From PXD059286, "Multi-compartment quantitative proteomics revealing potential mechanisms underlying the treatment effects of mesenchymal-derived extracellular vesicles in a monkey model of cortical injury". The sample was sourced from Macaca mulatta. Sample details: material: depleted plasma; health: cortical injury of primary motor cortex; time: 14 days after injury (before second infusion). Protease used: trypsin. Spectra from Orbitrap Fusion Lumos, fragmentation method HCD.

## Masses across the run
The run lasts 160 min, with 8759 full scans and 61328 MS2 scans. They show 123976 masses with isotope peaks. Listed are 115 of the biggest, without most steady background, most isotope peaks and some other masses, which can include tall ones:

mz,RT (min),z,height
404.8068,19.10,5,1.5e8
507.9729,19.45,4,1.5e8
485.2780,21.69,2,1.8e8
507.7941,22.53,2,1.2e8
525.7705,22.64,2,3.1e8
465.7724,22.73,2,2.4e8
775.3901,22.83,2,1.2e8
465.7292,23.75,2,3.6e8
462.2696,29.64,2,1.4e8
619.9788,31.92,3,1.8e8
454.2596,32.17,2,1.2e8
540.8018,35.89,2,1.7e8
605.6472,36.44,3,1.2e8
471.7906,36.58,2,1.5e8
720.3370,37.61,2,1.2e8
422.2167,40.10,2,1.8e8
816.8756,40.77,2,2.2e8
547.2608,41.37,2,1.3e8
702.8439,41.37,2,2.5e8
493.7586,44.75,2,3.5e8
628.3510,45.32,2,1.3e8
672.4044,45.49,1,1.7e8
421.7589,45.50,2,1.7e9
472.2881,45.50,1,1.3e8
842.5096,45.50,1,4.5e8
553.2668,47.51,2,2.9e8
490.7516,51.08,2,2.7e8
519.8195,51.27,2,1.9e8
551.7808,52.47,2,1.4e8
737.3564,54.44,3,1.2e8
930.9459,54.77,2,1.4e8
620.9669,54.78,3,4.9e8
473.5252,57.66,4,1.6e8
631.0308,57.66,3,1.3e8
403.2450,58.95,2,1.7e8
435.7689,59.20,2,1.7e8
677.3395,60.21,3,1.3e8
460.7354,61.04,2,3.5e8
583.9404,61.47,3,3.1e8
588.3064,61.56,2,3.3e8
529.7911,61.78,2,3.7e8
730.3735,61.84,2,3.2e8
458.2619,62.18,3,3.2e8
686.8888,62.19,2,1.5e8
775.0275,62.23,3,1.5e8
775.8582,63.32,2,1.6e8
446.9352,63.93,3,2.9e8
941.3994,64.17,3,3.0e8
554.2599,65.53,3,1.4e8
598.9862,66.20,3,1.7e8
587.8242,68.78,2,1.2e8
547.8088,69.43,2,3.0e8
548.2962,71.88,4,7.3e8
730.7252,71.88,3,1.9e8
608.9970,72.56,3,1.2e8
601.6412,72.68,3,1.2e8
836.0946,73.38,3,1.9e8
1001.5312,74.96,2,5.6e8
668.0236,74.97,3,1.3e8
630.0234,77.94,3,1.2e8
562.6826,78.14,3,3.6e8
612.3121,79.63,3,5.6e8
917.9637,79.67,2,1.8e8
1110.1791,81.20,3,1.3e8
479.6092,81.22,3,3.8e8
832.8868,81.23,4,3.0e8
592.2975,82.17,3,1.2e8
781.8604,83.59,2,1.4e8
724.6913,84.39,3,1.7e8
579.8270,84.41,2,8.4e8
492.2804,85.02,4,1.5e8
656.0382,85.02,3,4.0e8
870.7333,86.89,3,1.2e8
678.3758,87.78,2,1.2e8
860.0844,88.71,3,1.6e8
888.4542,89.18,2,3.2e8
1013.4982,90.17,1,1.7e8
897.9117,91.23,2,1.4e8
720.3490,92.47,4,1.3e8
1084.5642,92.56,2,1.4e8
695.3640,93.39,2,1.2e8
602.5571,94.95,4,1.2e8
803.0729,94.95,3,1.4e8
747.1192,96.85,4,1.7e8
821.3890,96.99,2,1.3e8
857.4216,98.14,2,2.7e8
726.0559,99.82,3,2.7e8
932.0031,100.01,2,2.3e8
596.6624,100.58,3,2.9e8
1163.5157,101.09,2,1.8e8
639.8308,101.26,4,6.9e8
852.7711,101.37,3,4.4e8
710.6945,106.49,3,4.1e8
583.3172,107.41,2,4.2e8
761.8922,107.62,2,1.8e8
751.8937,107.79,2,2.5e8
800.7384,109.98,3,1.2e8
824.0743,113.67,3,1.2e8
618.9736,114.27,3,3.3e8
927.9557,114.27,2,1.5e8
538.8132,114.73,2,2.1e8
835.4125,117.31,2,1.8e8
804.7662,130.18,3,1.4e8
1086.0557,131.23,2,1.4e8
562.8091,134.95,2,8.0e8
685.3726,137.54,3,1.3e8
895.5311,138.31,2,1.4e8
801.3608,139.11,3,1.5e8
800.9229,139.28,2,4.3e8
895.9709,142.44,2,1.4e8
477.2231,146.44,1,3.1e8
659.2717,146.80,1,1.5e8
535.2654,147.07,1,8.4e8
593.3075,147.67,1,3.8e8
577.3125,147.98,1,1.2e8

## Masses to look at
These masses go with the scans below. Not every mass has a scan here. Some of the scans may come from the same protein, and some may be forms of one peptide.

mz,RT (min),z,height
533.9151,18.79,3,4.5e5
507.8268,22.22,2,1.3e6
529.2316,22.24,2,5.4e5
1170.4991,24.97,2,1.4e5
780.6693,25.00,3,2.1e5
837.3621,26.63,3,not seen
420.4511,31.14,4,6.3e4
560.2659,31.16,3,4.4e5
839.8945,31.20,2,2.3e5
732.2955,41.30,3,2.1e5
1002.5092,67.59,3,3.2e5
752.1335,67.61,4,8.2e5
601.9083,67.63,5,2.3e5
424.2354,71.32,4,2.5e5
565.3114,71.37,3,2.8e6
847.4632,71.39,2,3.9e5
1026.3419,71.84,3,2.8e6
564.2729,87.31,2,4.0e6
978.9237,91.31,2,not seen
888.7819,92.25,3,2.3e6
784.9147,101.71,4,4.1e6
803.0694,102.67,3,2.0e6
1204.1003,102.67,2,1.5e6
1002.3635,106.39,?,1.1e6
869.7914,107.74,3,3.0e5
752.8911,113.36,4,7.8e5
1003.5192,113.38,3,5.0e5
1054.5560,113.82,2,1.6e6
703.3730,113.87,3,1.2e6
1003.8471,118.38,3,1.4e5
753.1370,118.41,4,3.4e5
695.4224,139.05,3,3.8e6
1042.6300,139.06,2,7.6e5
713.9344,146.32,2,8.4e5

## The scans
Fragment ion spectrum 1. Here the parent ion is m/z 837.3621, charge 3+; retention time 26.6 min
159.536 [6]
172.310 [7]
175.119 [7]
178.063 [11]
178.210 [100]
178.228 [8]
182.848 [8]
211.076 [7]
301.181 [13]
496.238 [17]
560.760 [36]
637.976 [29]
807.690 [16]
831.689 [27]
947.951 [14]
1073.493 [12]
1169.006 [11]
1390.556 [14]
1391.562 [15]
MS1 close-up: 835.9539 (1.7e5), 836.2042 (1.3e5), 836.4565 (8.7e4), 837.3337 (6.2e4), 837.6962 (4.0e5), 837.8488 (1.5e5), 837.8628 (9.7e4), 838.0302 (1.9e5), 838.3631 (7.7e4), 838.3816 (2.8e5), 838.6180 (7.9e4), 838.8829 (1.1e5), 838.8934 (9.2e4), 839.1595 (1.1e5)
Explained peaks:
175.119,y1
301.181,y5++
496.238,y8++
560.760,y9++
831.689,prec-NH3+++
947.951,y16-NH3++
1390.556,b11
1391.562,b11 isotope
Peptide: C[Carbamidomethyl]C[Carbamidomethyl]YDGVRINHDETC[Carbamidomethyl]EQRAAR, 0.60 / other, 0.40

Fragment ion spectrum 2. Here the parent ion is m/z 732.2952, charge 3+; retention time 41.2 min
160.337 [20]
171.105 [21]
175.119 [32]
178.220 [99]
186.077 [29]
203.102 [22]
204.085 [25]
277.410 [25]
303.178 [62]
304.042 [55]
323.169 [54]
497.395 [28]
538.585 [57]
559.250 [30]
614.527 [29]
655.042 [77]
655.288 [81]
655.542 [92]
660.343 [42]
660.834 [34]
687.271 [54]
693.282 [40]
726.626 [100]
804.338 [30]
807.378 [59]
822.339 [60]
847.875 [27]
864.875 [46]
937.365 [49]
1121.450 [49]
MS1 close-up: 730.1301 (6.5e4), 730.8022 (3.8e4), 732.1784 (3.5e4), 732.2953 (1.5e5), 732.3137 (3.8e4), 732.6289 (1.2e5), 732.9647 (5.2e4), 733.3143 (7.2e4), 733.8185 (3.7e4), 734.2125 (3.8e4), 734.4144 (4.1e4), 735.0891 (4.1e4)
Explained peaks:
175.119,y1
303.178,y2
304.042,b2
687.271,b11++
726.626,prec-NH3+++
804.338,y6-H2O
807.378,y13++
822.339,y6
937.365,y7
1121.450,b9
Peptide: C[Pyro-carbamidomethyl]C[Carbamidomethyl]YDGVRINHDETC[Carbamidomethyl]EQR, 0.90

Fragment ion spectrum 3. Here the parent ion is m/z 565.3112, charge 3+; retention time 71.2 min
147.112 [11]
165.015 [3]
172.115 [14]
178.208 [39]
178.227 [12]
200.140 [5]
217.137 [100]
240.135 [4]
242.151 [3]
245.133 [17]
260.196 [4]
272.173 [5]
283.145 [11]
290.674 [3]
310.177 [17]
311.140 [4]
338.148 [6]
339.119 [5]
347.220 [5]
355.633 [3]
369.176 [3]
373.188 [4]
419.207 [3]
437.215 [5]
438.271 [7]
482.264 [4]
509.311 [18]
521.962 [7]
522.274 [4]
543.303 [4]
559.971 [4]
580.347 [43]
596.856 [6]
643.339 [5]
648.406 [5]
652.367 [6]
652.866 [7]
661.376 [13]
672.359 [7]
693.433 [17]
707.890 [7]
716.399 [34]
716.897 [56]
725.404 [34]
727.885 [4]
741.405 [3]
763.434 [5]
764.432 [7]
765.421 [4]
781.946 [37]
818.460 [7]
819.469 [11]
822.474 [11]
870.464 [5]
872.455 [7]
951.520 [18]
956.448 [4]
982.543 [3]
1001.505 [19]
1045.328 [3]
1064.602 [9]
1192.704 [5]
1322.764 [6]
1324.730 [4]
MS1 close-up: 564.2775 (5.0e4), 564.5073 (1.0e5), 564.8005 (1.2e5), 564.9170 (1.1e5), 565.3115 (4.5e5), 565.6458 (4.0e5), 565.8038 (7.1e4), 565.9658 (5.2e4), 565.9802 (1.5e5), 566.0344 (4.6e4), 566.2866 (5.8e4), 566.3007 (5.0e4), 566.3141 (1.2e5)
Explained peaks:
147.112,y1
200.140,int AK
217.137,a2
242.151,int LQ
245.133,b2
290.674,y5++
310.177,y2
347.220,y6++
373.188,b3
438.271,y3
509.311,y4
580.347,y5
596.856,y10++
652.367,y11-H2O++
652.866,y11-NH3++
661.376,y11++
693.433,y6
716.399,y12-H2O++
716.897,y12-NH3++
725.404,y12++
781.946,y13++
822.474,y7
872.455,b7
951.520,y8
1001.505,b8
1064.602,y9
1192.704,y10
Peptide: MLQEKIEEIAAKYK, 0.99

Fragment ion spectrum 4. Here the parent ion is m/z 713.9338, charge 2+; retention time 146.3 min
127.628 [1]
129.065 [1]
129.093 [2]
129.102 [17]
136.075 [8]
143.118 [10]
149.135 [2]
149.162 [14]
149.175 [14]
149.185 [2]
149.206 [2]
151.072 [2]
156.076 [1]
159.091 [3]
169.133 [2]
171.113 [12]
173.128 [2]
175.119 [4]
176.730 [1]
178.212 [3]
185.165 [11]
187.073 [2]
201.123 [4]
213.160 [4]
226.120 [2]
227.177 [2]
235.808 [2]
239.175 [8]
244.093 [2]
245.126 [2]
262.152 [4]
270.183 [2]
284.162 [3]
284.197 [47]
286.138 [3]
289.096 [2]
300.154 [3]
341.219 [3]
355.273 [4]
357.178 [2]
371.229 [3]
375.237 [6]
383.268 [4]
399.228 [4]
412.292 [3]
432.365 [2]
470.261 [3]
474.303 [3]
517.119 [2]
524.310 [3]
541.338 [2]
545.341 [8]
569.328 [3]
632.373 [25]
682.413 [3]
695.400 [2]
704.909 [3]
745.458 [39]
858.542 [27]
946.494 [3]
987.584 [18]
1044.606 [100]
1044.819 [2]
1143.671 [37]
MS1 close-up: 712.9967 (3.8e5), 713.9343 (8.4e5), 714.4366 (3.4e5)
Explained peaks:
143.118,a2
171.113,b2
173.128,int LS-CO
175.119,y1
185.165,int LV-CO
187.073,int GE
201.123,int LS
213.160,int LV
227.177,int LL
245.126,y2-NH3
262.152,y2
270.183,int LVG
284.197,b3
286.138,int VGE
300.154,int GEI
355.273,a4
371.229,int LSAV
375.237,y3
383.268,b4
474.303,y4
541.338,a6
545.341,y5
569.328,b6
632.373,y6
682.413,b7
745.458,y7
858.542,y8
987.584,y9
1044.606,y10
1143.671,y11
Peptide: GLLVGEILSAVLSR, 0.99

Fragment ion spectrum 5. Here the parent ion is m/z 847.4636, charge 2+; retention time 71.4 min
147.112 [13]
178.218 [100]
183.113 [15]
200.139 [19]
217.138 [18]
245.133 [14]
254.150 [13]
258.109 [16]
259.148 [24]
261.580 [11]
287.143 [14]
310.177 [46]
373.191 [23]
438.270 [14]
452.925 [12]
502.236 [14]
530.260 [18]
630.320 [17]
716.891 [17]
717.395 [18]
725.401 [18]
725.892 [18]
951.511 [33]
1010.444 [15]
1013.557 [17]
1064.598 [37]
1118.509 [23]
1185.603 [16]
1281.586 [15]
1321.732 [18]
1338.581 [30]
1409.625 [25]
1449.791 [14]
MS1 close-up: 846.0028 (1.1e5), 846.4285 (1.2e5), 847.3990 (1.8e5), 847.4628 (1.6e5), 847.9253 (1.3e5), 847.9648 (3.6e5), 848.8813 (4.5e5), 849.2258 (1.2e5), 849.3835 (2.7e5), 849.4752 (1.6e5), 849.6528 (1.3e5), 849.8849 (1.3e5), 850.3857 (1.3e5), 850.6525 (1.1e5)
Same neutral mass as scan 3, at another charge and at about the same time. Shared peaks include that scan's b2, b3, y1, y2, y3, y8, y9 and y12++.
Explained peaks:
147.112,y1
200.139,int AK
217.138,a2
245.133,b2
258.109,int QE
310.177,y2
373.191,b3
438.270,y3
502.236,b4
630.320,b5
716.891,y12-NH3++
717.395,y12-NH3++ isotope
725.401,y12++
951.511,y8
1064.598,y9
1185.603,b10
1321.732,y11
1449.791,y12
Peptide: MLQEKIEEIAAKYK, 0.99

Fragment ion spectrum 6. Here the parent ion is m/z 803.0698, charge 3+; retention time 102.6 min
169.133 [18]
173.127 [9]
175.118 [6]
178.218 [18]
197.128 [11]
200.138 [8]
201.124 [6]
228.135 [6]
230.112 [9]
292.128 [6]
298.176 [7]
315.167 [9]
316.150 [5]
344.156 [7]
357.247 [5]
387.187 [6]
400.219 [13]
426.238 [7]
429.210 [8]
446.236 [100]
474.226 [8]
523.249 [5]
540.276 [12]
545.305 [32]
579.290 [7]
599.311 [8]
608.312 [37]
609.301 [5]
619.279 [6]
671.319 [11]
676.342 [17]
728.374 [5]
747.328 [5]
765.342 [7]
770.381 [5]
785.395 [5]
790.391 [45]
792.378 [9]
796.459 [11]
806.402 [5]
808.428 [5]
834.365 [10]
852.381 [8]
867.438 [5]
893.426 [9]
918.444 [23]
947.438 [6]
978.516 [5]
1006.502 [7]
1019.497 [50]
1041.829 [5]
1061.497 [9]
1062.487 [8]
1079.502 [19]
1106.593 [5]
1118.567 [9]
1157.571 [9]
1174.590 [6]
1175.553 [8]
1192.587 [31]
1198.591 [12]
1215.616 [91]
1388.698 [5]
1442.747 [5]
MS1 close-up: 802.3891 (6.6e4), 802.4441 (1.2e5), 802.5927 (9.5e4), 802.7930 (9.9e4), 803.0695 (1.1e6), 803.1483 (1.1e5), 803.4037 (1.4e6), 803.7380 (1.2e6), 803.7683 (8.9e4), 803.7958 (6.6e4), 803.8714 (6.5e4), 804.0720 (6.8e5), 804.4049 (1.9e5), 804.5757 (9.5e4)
Explained peaks:
169.133,int PV-CO
173.127,a2
175.118,y1
197.128,int PV
200.138,int IN-CO
201.124,b2
228.135,int IN
230.112,int TQ
292.128,int YQ
298.176,int PVT
315.167,int SIN
316.150,b3
344.156,int TQN
387.187,b4
426.238,int PVTQ
429.210,y4-NH3
446.236,y4
540.276,int PVTQN
545.305,y5
599.311,y11-H2O++
608.312,y11++
619.279,b6-H2O
671.319,int PVTQNM
676.342,y6
747.328,b7-H2O
765.342,b7
790.391,y7
834.365,b8-H2O
852.381,b8
918.444,y8
947.438,b9-H2O
1019.497,y9
1061.497,b10-H2O
1079.502,b10
1118.567,y10
1175.553,b11-NH3
1192.587,b11
1198.591,y11-NH3
1215.616,y11
1388.698,b13
1442.747,y13
Peptide: LSDASYQSINIPVTQNMVPSSR, 0.99

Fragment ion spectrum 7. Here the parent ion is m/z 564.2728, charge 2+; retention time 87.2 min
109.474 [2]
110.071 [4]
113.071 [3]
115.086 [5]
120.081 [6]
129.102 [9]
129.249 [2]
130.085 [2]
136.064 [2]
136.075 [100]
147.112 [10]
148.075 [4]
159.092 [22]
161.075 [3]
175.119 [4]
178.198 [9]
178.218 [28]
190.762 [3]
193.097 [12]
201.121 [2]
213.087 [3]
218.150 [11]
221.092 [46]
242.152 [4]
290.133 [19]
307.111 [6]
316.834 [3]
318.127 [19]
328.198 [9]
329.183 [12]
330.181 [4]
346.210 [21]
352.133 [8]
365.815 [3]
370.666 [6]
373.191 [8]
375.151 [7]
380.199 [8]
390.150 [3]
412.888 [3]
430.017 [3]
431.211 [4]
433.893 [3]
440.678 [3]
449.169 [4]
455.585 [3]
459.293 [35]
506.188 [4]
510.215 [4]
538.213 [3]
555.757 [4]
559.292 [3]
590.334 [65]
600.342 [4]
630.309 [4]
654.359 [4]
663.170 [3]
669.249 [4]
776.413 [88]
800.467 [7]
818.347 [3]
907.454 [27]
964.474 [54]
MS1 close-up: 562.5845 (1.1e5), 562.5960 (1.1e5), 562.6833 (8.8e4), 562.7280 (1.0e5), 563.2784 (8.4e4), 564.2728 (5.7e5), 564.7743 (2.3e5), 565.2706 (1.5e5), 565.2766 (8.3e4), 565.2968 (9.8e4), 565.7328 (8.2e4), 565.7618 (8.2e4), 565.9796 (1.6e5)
Explained peaks:
129.102,y1-H2O
130.085,y1-NH3
136.075,immonium Y
147.112,y1
159.092,immonium W
193.097,a2
201.121,y2-NH3
218.150,y2
221.092,b2
242.152,int IQ
290.133,int MW-CO
318.127,int MW
328.198,y3-H2O
329.183,y3-NH3
346.210,y3
352.133,b3
373.191,int MIQ
375.151,int GMW
380.199,y6-NH3++
431.211,int WMI
449.169,int MWM
459.293,y4
506.188,int GMWM
510.215,a4
538.213,b4
555.757,prec-NH3++
590.334,y5
669.249,b5
776.413,y6
907.454,y7
964.474,y8
Peptide: YGMWMIQAK, 0.99

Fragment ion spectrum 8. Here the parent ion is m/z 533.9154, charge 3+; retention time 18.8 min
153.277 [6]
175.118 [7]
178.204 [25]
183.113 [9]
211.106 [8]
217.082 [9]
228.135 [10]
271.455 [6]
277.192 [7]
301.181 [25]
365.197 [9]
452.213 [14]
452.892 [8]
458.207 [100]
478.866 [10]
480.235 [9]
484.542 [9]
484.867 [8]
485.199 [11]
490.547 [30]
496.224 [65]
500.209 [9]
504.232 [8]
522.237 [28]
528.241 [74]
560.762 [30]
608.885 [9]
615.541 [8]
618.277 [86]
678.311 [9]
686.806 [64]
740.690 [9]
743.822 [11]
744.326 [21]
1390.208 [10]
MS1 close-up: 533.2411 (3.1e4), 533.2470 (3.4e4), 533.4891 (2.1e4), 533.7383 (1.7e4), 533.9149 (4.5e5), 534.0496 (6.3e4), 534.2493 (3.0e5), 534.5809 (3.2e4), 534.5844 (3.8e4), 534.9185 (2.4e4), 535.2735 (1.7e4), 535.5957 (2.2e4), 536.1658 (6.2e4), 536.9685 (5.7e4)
Explained peaks:
175.118,y1
211.106,b2-NH3
228.135,b2
301.181,y5++
365.197,b3
458.207,y11+++
496.224,y12+++
528.241,prec-NH3+++
560.762,y9++
618.277,y10++
686.806,y11++
743.822,y12++
Peptide: INHDETC[Carbamidomethyl]EQRAAR, 0.99

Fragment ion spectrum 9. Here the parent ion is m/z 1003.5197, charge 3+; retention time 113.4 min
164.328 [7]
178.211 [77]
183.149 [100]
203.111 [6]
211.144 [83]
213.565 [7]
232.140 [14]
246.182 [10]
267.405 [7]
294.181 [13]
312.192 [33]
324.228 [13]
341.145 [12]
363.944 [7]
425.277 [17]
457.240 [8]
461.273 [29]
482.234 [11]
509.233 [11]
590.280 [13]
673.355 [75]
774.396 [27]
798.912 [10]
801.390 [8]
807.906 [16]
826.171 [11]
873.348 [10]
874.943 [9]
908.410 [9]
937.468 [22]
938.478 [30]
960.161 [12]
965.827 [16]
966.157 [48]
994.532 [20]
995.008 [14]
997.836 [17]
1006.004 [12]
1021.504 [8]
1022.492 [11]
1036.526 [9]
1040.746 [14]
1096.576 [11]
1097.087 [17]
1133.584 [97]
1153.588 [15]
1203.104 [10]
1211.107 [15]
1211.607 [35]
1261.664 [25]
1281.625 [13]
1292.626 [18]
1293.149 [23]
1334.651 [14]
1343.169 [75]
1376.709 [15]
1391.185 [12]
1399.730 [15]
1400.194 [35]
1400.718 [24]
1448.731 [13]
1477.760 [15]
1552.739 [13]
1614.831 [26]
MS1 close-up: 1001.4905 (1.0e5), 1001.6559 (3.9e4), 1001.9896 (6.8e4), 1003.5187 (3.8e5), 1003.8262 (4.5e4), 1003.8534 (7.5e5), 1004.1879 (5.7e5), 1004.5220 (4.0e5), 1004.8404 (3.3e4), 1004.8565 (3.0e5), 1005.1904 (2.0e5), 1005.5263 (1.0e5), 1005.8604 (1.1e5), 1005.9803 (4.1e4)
Explained peaks:
183.149,a2
211.144,b2
246.182,y2
294.181,int PIT-H2O
312.192,int PIT
324.228,b3
341.145,int PDQ
425.277,b4
461.273,y4
482.234,int HTDK
590.280,int PITYD
673.355,y6
774.396,y7
798.912,y14-H2O++
807.906,y14++
937.468,y8
938.478,b16++
965.827,y25+++
966.157,y25+++ isotope
994.532,y17++
997.836,prec-NH3+++
1021.504,b9
1036.526,y9
1096.576,y19++
1097.087,y19++ isotope
1133.584,y10
1153.588,y20++
1211.107,y21++
1211.607,y21++ isotope
1261.664,y11
1292.626,y22++
1334.651,y23-NH3++
1343.169,y23++
1376.709,y12
1391.185,y24-NH3++
1399.730,y24++
1477.760,y13
1614.831,y14
Peptide: IPITYDNGFLFIHTDKPVYTPDQSVK, 0.99

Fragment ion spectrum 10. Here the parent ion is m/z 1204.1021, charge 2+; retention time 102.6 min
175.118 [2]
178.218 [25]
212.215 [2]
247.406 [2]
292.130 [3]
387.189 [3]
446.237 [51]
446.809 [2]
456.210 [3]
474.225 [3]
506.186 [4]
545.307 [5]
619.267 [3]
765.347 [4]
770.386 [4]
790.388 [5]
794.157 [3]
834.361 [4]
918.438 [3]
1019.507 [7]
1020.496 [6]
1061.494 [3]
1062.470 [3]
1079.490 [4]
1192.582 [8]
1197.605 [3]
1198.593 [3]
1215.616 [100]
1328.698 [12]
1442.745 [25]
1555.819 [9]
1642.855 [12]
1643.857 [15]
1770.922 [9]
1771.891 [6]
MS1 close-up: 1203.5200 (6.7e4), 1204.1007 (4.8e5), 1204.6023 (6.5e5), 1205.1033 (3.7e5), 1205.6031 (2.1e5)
The same neutral mass as scan 6, in a different charge state and at about the same time. The peaks in common include scan 6's y1, y4, y5, y7, y8, y9, y11 and y13.
Explained peaks:
175.118,y1
292.130,int YQ
387.189,b4
446.237,y4
456.210,b5-H2O
474.225,b5
545.307,y5
619.267,b6-H2O
765.347,b7
790.388,y7
834.361,b8-H2O
918.438,y8
1019.507,y9
1061.494,b10-H2O
1062.470,b10-NH3
1079.490,b10
1192.582,b11
1197.605,y11-H2O
1198.593,y11-NH3
1215.616,y11
1328.698,y12
1442.745,y13
1555.819,y14
1642.855,y15
1643.857,y15 isotope
1770.922,y16
Peptide: LSDASYQSINIPVTQNMVPSSR, 0.99

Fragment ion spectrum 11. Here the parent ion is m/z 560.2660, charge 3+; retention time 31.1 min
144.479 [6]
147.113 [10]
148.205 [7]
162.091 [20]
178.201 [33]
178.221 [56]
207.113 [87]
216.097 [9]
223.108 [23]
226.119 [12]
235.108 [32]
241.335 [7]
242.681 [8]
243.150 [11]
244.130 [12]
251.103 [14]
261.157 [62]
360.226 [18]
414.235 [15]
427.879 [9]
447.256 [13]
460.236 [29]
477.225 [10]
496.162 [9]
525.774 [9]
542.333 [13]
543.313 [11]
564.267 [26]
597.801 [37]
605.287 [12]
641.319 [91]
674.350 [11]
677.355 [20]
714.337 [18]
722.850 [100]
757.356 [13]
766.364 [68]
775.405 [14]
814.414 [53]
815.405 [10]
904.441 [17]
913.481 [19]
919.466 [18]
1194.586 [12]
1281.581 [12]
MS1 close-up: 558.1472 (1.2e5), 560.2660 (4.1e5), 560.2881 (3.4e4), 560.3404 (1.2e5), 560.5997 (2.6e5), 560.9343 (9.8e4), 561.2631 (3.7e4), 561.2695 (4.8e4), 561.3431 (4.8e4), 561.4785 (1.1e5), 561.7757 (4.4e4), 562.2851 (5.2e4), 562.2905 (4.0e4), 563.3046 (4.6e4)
Explained peaks:
147.113,y1
207.113,a2
223.108,int SY-CO
235.108,b2
244.130,y2-NH3
251.103,int SY
261.157,y2
427.879,y12+++
477.225,y4
525.774,y9++
564.267,y5
597.801,y11++
641.319,y12++
677.355,y6
714.337,y13-NH3++
722.850,y13++
757.356,y14-H2O++
766.364,y14++
814.414,y7
913.481,y8
1194.586,y11
Peptide: FSYSSGHVHLSSENK, 0.99

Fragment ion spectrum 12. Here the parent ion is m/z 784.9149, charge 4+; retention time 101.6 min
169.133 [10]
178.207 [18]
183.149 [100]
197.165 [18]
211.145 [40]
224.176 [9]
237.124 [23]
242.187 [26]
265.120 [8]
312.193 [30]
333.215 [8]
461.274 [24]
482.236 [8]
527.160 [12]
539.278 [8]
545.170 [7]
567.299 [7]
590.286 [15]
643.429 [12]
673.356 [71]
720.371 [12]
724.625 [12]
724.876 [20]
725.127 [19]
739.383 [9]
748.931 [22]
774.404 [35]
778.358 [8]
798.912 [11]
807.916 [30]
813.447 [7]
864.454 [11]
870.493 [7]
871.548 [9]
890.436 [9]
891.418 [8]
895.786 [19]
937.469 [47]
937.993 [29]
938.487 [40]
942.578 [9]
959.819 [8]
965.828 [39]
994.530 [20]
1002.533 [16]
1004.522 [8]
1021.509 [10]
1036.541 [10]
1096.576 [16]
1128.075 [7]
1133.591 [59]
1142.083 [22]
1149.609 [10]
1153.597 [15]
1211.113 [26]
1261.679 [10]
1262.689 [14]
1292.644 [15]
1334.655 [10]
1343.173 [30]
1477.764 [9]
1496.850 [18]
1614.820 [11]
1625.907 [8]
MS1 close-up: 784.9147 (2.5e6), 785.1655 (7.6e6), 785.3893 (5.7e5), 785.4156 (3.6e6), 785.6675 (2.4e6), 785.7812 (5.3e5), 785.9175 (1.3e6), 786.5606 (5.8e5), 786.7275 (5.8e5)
Relative to scan 9, this peptide measures about 128.09 Da heavier. Recurring here: scan 9's y14++, y17++, y19++, y20++, y21++, y22++, y23++ and y25+++. Moved by the same mass: scan 9's b9 to 1149.609 (b10 here).
Explained peaks:
183.149,int IP-CO
211.145,int IP
224.176,b2-H2O
237.124,int TY-CO
242.187,b2
265.120,int TY
312.193,int PIT
333.215,y3
461.274,y4
482.236,int HTDK
567.299,y10++
590.286,int PITYD
673.356,y6
724.625,y25++++
724.876,y25++++ isotope
725.127,y25++++ 2nd isotope
739.383,y13++
774.404,y7
798.912,y14-H2O++
807.916,y14++
813.447,b7-H2O
864.454,y15++
895.786,y23+++
937.469,y8
937.993,y16++
938.487,b16++
965.828,y25+++
994.530,y17++
1002.533,b9
1036.541,y9
1096.576,y19++
1133.591,y10
1149.609,b10
1153.597,y20++
1211.113,y21++
1261.679,y11
1262.689,b11
1292.644,y22++
1334.655,y23-NH3++
1343.173,y23++
1477.764,y13
1614.820,y14
Peptide: KIPITYDNGFLFIHTDKPVYTPDQSVK, 0.99

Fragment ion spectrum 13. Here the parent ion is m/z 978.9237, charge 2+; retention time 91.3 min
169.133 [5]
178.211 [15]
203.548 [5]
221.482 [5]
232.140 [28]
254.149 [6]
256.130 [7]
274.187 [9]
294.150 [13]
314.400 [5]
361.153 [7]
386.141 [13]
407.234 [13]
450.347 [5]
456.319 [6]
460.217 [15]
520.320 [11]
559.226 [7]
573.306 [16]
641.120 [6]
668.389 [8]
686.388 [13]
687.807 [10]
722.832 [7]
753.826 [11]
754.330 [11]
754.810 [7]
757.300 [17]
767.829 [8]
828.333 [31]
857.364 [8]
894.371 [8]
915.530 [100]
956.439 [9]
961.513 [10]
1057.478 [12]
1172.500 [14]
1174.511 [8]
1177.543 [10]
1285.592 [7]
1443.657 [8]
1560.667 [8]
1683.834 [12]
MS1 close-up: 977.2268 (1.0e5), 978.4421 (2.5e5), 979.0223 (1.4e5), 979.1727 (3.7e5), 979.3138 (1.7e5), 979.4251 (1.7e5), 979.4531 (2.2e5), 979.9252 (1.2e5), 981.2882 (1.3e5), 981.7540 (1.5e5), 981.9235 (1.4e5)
Explained peaks: no ion series assigned
Peptide: unknown

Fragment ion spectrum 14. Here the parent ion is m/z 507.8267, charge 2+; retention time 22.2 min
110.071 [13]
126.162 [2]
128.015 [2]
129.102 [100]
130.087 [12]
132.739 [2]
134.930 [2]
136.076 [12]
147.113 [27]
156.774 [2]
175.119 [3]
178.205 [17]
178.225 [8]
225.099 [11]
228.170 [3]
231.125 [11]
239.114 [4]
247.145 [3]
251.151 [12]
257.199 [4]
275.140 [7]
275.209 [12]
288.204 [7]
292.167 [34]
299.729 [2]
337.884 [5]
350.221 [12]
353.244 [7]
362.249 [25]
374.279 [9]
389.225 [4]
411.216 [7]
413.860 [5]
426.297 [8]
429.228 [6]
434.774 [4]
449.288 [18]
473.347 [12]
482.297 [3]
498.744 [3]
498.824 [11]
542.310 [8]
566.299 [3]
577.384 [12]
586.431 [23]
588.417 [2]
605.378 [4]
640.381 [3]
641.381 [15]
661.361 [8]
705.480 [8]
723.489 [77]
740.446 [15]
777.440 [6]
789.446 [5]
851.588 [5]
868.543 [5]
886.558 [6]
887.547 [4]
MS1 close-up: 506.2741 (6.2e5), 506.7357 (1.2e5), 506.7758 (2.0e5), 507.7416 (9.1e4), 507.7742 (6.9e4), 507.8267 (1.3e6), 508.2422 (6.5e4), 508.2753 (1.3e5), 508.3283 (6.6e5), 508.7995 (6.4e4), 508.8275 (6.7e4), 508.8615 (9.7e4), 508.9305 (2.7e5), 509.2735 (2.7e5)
Explained peaks:
110.071,immonium H
129.102,y1-H2O
130.087,y1-NH3
136.076,immonium Y
147.113,y1
228.170,int VK
251.151,int HL
257.199,y2-H2O
275.140,b2-NH3
275.209,y2
292.167,b2
350.221,int HLV
362.249,y6++
374.279,y3
411.216,b3-H2O
426.297,y7++
429.228,b3
434.774,b7++
449.288,int HLVV
473.347,y4
498.824,prec-H2O++
542.310,b4
586.431,y5
641.381,b5
723.489,y6
740.446,b6
851.588,y7
868.543,b7
Peptide: YKHLVVKK, 0.99

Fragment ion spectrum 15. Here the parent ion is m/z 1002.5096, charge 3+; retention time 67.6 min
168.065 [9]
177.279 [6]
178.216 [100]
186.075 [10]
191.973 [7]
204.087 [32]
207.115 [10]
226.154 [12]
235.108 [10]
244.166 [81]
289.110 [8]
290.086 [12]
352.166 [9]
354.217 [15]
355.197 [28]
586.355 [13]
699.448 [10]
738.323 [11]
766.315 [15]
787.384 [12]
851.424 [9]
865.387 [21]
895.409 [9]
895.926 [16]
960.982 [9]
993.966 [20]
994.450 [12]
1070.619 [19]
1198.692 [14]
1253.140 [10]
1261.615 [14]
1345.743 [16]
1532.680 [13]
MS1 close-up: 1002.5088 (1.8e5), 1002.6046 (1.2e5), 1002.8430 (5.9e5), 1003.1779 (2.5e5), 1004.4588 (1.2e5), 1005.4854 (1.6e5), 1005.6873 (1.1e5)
Explained peaks:
207.115,a2
226.154,y2-H2O
235.108,b2
244.166,y2
355.197,y3-NH3
586.355,y5
699.448,y6
738.323,a7
766.315,b7
865.387,b8
895.409,b16-H2O++
1070.619,y10
1198.692,y11
1345.743,y12
1532.680,b14
Peptide: FSYSSGHVHLSSENKFQNSAVLTIQPK, 0.90

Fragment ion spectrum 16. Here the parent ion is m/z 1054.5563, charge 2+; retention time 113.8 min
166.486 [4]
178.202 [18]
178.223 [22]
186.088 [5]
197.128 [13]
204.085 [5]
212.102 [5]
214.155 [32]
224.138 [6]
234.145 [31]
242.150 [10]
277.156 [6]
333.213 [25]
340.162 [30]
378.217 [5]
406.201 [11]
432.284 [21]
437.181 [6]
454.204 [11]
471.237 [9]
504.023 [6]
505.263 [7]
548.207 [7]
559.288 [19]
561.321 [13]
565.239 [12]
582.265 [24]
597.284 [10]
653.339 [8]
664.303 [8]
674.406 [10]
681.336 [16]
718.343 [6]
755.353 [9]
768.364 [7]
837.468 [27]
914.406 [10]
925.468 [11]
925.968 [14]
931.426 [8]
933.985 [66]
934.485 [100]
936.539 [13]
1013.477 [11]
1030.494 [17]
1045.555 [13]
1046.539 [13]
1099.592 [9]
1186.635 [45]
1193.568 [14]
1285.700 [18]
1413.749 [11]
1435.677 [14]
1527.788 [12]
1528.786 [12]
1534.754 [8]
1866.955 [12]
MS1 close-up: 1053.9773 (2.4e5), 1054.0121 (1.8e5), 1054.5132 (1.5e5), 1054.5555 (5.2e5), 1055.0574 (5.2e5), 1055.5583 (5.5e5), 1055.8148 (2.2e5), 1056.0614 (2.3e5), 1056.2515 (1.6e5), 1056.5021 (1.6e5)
Explained peaks:
186.088,int GQ
212.102,int PGG
214.155,a2
224.138,b2-H2O
234.145,y2
242.150,b2
277.156,int YL
333.213,y3
340.162,int PGGQ
378.217,b4-H2O
432.284,y4
454.204,int PGGQN
505.263,int VYLE
561.321,y5
582.265,int PGGQNQ
674.406,y6
837.468,y7
925.468,y17-NH3++
925.968,y17-NH3++ isotope
933.985,y17++
934.485,y17++ isotope
936.539,y8
1045.555,prec-H2O++
1099.592,y9
1186.635,y10
1285.700,y11
1413.749,y12
1527.788,y13
1528.786,y13 isotope
1866.955,y17
Peptide: QLPGGQNQVSYVYLEVVSK, 0.99

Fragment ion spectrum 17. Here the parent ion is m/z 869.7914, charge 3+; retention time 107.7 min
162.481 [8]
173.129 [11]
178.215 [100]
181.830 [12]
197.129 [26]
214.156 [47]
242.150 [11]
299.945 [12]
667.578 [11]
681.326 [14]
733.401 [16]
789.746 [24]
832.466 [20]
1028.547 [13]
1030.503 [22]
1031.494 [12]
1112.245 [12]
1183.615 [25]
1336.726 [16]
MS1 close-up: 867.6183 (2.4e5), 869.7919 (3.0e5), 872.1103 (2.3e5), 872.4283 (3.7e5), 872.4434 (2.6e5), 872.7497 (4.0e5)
Compared with scan 16, the neutral mass is about 499.25 Da heavier. Recurring here: that scan's b2. Shifted by that mass, divided by the ion's charge: that scan's y2 to 733.401 (y6 here), y3 to 832.466 (y7 here), y7 to 1336.726 (y11 here), y17++ to 1183.615 (y21++ here).
Explained peaks:
214.156,a2
242.150,b2
733.401,y6
832.466,y7
1183.615,y21++
1336.726,y11
Peptide: QLPGGQNQVSYVYLEVVSKHFSK, 0.60 / other, 0.40

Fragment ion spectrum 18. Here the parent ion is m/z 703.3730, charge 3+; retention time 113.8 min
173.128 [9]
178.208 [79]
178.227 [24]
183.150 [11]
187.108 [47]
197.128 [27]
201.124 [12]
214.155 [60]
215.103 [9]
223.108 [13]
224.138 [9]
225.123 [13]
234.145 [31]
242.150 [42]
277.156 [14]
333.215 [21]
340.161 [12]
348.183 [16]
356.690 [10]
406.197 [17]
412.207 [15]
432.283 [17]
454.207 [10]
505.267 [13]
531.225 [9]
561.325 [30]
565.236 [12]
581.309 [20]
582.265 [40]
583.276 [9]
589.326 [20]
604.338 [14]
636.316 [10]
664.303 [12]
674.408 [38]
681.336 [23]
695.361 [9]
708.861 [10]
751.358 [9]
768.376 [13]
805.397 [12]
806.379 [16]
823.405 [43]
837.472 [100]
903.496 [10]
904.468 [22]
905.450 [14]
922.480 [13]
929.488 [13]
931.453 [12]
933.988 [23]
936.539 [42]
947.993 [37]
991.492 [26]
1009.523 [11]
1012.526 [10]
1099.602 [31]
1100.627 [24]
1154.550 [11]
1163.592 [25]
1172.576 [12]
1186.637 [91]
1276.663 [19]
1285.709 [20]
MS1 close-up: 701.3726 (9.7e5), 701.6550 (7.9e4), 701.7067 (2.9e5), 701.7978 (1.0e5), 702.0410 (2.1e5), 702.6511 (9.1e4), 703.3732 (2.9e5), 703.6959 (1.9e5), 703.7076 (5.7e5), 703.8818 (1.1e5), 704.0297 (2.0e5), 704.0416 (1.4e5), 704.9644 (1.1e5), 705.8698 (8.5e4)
Same neutral mass as scan 16, at another charge and at about the same time. The peaks in common include that scan's y5, y6, y7, y8, y9, y10, y11 and y17++.
Explained peaks:
187.108,int VS
214.155,a2
224.138,b2-H2O
225.123,b2-NH3
234.145,y2
242.150,b2
277.156,int YL
333.215,y3
340.161,int PGGQ
406.197,int YLE
432.283,y4
454.207,int PGGQN
505.267,int VYLE
561.325,y5
581.309,b6
582.265,int PGGQNQ
674.408,y6
695.361,b7
805.397,b8-H2O
806.379,b8-NH3
823.405,b8
837.472,y7
904.468,b9-H2O
905.450,b9-NH3
922.480,b9
933.988,y17++
936.539,y8
991.492,b10-H2O
1009.523,b10
1099.602,y9
1154.550,b11-H2O
1172.576,b11
1186.637,y10
1285.709,y11
Peptide: QLPGGQNQVSYVYLEVVSK, 0.99

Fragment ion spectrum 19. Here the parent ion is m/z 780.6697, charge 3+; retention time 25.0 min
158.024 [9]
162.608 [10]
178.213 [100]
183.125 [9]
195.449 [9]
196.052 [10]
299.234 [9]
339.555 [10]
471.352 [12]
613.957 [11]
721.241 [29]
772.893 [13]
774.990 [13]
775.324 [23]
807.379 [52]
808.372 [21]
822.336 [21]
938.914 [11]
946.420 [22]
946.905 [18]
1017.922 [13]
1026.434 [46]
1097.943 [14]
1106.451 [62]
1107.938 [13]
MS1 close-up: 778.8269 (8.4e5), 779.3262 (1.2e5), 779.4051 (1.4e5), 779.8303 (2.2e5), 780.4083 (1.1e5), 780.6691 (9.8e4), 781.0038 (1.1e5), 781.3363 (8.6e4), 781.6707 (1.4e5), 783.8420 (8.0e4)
Explained peaks:
774.990,prec-NH3+++
775.324,prec-NH3+++ isotope
807.379,y13++
822.336,y6
946.420,y15++
1017.922,y16-NH3++
1026.434,y16++
1097.943,y17-NH3++
1106.451,y17++
Peptide: KC[Carbamidomethyl]C[Carbamidomethyl]YDGVRINHDETC[Carbamidomethyl]EQR, 0.90

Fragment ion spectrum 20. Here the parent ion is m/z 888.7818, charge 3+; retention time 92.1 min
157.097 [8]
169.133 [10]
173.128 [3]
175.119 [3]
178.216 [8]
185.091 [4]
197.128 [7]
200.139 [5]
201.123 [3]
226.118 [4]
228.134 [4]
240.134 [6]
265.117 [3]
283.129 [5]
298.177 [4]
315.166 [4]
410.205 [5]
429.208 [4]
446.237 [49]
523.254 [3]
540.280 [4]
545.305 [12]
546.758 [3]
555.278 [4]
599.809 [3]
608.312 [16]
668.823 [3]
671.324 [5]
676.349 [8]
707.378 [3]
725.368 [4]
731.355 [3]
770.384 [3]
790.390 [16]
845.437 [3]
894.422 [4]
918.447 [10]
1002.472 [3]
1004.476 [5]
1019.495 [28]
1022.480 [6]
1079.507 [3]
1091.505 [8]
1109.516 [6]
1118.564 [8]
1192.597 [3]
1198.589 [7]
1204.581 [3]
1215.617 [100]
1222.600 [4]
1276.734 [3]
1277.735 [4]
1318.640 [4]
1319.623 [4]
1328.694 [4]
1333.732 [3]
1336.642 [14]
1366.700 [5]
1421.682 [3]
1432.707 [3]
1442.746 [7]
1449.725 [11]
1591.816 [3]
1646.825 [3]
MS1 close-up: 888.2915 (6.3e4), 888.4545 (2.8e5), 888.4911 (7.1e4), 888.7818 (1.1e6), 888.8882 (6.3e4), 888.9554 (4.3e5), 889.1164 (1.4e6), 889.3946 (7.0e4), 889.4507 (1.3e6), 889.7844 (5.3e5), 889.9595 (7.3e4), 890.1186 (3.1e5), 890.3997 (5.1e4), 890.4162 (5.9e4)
Relative to scan 10, the neutral mass is about 257.13 Da heavier. Shared peaks include scan 10's y4, y5, y7, y8, y9, y11, y12 and y13. Shifted by that mass: scan 10's b5 to 731.355 (b7 here), b7 to 1022.480 (b9 here), b10 to 1336.642 (b12 here), b11 to 1449.725 (b13 here).
Explained peaks:
169.133,int PV-CO
173.128,int LS-CO
175.119,y1
197.128,int PV
200.139,int IN-CO
201.123,int LS
228.134,int IN
240.134,b2-H2O
298.177,int PVT
315.166,int SIN
429.208,y4-NH3
446.237,y4
540.280,int PVTQN
545.305,y5
555.278,b5-H2O
608.312,y11++
668.823,b12++
671.324,int PVTQNM
676.349,y6
725.368,b13++
731.355,b7
790.390,y7
894.422,b8
918.447,y8
1002.472,y9-NH3
1004.476,b9-H2O
1019.495,y9
1022.480,b9
1091.505,b10-H2O
1109.516,b10
1118.564,y10
1198.589,y11-NH3
1204.581,b11-H2O
1215.617,y11
1222.600,b11
1318.640,b12-H2O
1319.623,b12-NH3
1328.694,y12
1336.642,b12
1432.707,b13-NH3
1442.746,y13
1449.725,b13
Peptide: EKLSDASYQSINIPVTQNMVPSSR, 0.99
Probably mixed in: SPPQPQKVTSLLGC[Carbamidomethyl]TY (2+, m/z 888.45): b2 185.091, y2 283.129, b4 410.205, b12 1276.734, y12 1366.700, y14 1591.816

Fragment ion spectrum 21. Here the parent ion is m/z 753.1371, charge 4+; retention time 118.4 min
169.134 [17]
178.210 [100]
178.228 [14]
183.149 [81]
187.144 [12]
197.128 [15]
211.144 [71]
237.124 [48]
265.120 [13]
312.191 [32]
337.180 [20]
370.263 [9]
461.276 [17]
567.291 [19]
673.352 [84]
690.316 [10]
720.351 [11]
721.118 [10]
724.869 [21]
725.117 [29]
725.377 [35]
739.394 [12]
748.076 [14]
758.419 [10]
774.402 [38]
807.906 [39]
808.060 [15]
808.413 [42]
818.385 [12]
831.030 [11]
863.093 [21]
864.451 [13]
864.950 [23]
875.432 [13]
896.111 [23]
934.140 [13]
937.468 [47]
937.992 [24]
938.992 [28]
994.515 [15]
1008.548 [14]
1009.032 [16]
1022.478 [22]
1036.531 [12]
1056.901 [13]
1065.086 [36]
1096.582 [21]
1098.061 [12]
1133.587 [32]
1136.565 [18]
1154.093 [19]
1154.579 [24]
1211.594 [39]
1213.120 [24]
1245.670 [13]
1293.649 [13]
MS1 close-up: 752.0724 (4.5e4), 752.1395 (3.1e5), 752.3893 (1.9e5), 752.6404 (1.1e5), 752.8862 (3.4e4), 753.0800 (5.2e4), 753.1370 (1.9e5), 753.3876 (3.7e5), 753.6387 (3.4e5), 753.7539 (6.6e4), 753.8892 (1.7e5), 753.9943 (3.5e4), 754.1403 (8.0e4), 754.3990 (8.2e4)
Compared with scan 9, this peptide measures about 0.98 Da heavier. Shared peaks include that scan's y6, y7, y8, y9, y10, y14++, y17++ and y19++. Moved by the same mass, divided by the ion's charge: scan 9's b9 to 1022.478, y20++ to 1154.093, y21++ to 1211.594.
Explained peaks:
169.134,int PV-CO
183.149,a2
197.128,int PV
211.144,b2
237.124,int TY-CO
265.120,int TY
312.191,int PIT
337.180,y6++
461.276,y4
567.291,y10++
673.352,y6
724.869,y25++++
725.117,y25++++ isotope
739.394,y13++
774.402,y7
807.906,y14++
808.060,y21+++
808.413,b14-H2O++
818.385,b7
864.451,y15++
864.950,y15++ isotope
896.111,y23+++
937.468,y8
937.992,y16++
938.992,b16++
994.515,y17++
1022.478,b9
1036.531,y9
1096.582,y19++
1133.587,y10
1154.093,y20++
1211.594,y21++
Peptide: IPITYDN[Deamidated]GFLFIHTDKPVYTPDQSVK, 0.95

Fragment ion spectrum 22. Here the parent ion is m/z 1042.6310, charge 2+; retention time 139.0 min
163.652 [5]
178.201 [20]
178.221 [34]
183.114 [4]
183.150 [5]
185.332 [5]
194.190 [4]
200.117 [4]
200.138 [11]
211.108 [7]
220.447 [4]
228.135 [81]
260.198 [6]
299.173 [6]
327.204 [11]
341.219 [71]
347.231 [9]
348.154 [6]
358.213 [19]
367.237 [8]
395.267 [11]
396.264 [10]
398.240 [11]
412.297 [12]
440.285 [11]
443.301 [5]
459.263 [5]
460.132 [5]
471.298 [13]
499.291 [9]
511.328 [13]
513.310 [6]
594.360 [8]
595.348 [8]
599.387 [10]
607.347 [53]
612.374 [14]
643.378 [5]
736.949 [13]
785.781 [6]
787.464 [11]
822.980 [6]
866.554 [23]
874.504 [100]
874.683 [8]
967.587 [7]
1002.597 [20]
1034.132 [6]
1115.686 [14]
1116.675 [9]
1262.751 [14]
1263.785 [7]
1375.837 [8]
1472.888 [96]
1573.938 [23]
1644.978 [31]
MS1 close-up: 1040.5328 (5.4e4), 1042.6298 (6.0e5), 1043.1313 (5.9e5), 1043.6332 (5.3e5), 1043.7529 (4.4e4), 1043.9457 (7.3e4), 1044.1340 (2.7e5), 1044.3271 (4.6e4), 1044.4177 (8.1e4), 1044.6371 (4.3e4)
Explained peaks:
200.138,a2
211.108,b2-NH3
228.135,b2
260.198,y2
327.204,int NLV
341.219,b3
347.231,y3
348.154,int PYS
358.213,int PLF
396.264,int LKPG
398.240,int NLVA
440.285,b4
459.263,int TPLF
471.298,int PLFL
511.328,b5
594.360,b6-H2O
595.348,b6-NH3
607.347,y5
612.374,b6
736.949,y13++
787.464,y14++
822.980,y15++
874.504,y8
1002.597,y9
1115.686,y10
1262.751,y11
1375.837,y12
1472.888,y13
1573.938,y14
1644.978,y15
Peptide: LNLVATPLFLKPGIPYSIK, 0.99

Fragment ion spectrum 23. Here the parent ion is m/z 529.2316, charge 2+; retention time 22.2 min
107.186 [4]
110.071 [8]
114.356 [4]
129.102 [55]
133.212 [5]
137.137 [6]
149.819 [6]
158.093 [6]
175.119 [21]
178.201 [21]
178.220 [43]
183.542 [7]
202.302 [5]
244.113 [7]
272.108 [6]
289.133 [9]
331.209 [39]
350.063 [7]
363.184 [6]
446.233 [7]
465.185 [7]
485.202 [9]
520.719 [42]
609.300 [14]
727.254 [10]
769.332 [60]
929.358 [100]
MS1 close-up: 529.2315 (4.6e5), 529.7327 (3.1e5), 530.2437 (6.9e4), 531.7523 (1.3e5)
Explained peaks:
158.093,y1-NH3
175.119,y1
272.108,b2-NH3
289.133,b2
331.209,y3
446.233,y4
465.185,y7++
520.719,prec-NH3++
609.300,y5
727.254,b5
769.332,y6
929.358,y7
Peptide: KC[Carbamidomethyl]C[Carbamidomethyl]YDGVR, 0.99

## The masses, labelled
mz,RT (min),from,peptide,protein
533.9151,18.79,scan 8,INHDETC[Carbamidomethyl]EQRAAR,Complement C5 (F7GHV1)
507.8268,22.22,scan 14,YKHLVVKK,Complement C5 (F7GHV1)
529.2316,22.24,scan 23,KC[Carbamidomethyl]C[Carbamidomethyl]YDGVR,Complement C5 (F7GHV1)
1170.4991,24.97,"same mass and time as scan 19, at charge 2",KC[Carbamidomethyl]C[Carbamidomethyl]YDGVRINHDETC[Carbamidomethyl]EQR,Complement C5 (F7GHV1)
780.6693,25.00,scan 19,KC[Carbamidomethyl]C[Carbamidomethyl]YDGVRINHDETC[Carbamidomethyl]EQR,Complement C5 (F7GHV1)
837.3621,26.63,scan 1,C[Carbamidomethyl]C[Carbamidomethyl]YDGVRINHDETC[Carbamidomethyl]EQRAAR (uncertain),"Complement C5 (F7GHV1), if the peptide is right"
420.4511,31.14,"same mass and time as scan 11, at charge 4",FSYSSGHVHLSSENK,Complement C5 (F7GHV1)
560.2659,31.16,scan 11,FSYSSGHVHLSSENK,Complement C5 (F7GHV1)
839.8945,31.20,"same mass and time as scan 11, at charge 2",FSYSSGHVHLSSENK,Complement C5 (F7GHV1)
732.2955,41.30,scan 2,C[Pyro-carbamidomethyl]C[Carbamidomethyl]YDGVRINHDETC[Carbamidomethyl]EQR,Complement C5 (F7GHV1)
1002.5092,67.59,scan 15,FSYSSGHVHLSSENKFQNSAVLTIQPK,Complement C5 (F7GHV1)
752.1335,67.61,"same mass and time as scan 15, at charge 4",FSYSSGHVHLSSENKFQNSAVLTIQPK,Complement C5 (F7GHV1)
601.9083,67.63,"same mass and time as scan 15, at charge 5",FSYSSGHVHLSSENKFQNSAVLTIQPK,Complement C5 (F7GHV1)
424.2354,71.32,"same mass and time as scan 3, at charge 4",MLQEKIEEIAAKYK,Complement C5 (F7GHV1)
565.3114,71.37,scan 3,MLQEKIEEIAAKYK,Complement C5 (F7GHV1)
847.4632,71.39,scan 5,MLQEKIEEIAAKYK,Complement C5 (F7GHV1)
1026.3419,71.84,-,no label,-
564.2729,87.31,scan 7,YGMWMIQAK,Complement C5 (F7GHV1)
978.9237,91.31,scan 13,no label,-
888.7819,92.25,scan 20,EKLSDASYQSINIPVTQNMVPSSR,Complement C5 (F7GHV1)
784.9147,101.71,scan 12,KIPITYDNGFLFIHTDKPVYTPDQSVK,Complement C5 (F7GHV1)
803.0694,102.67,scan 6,LSDASYQSINIPVTQNMVPSSR,Complement C5 (F7GHV1)
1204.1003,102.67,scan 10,LSDASYQSINIPVTQNMVPSSR,Complement C5 (F7GHV1)
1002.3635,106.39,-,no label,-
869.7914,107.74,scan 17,QLPGGQNQVSYVYLEVVSKHFSK (uncertain),"Complement C5 (F7GHV1), if the peptide is right"
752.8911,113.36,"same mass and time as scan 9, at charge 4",IPITYDNGFLFIHTDKPVYTPDQSVK,Complement C5 (F7GHV1)
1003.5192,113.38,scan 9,IPITYDNGFLFIHTDKPVYTPDQSVK,Complement C5 (F7GHV1)
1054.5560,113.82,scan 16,QLPGGQNQVSYVYLEVVSK,Complement C5 (F7GHV1)
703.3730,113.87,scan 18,QLPGGQNQVSYVYLEVVSK,Complement C5 (F7GHV1)
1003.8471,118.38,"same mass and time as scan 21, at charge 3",IPITYDN[Deamidated]GFLFIHTDKPVYTPDQSVK,Complement C5 (F7GHV1)
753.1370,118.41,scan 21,IPITYDN[Deamidated]GFLFIHTDKPVYTPDQSVK,Complement C5 (F7GHV1)
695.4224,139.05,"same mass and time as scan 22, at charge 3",LNLVATPLFLKPGIPYSIK,Complement C5 (F7GHV1)
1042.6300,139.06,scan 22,LNLVATPLFLKPGIPYSIK,Complement C5 (F7GHV1)
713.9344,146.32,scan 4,GLLVGEILSAVLSR,Complement C5 (F7GHV1)

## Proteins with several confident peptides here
- Scans 2, 3, 4, 5, 6, 7, 8, 9, 10, 11, 12, 14, 15, 16, 18, 19, 20, 21, 22 and 23: 16 peptides of Complement C5 (C5, F7GHV1). These scans cover residues 64-109, 116-142, 196-204, 354-372, 516-539, 678-717 and 981-994 of its 1676 residues. Scans 1 and 17 may belong here too.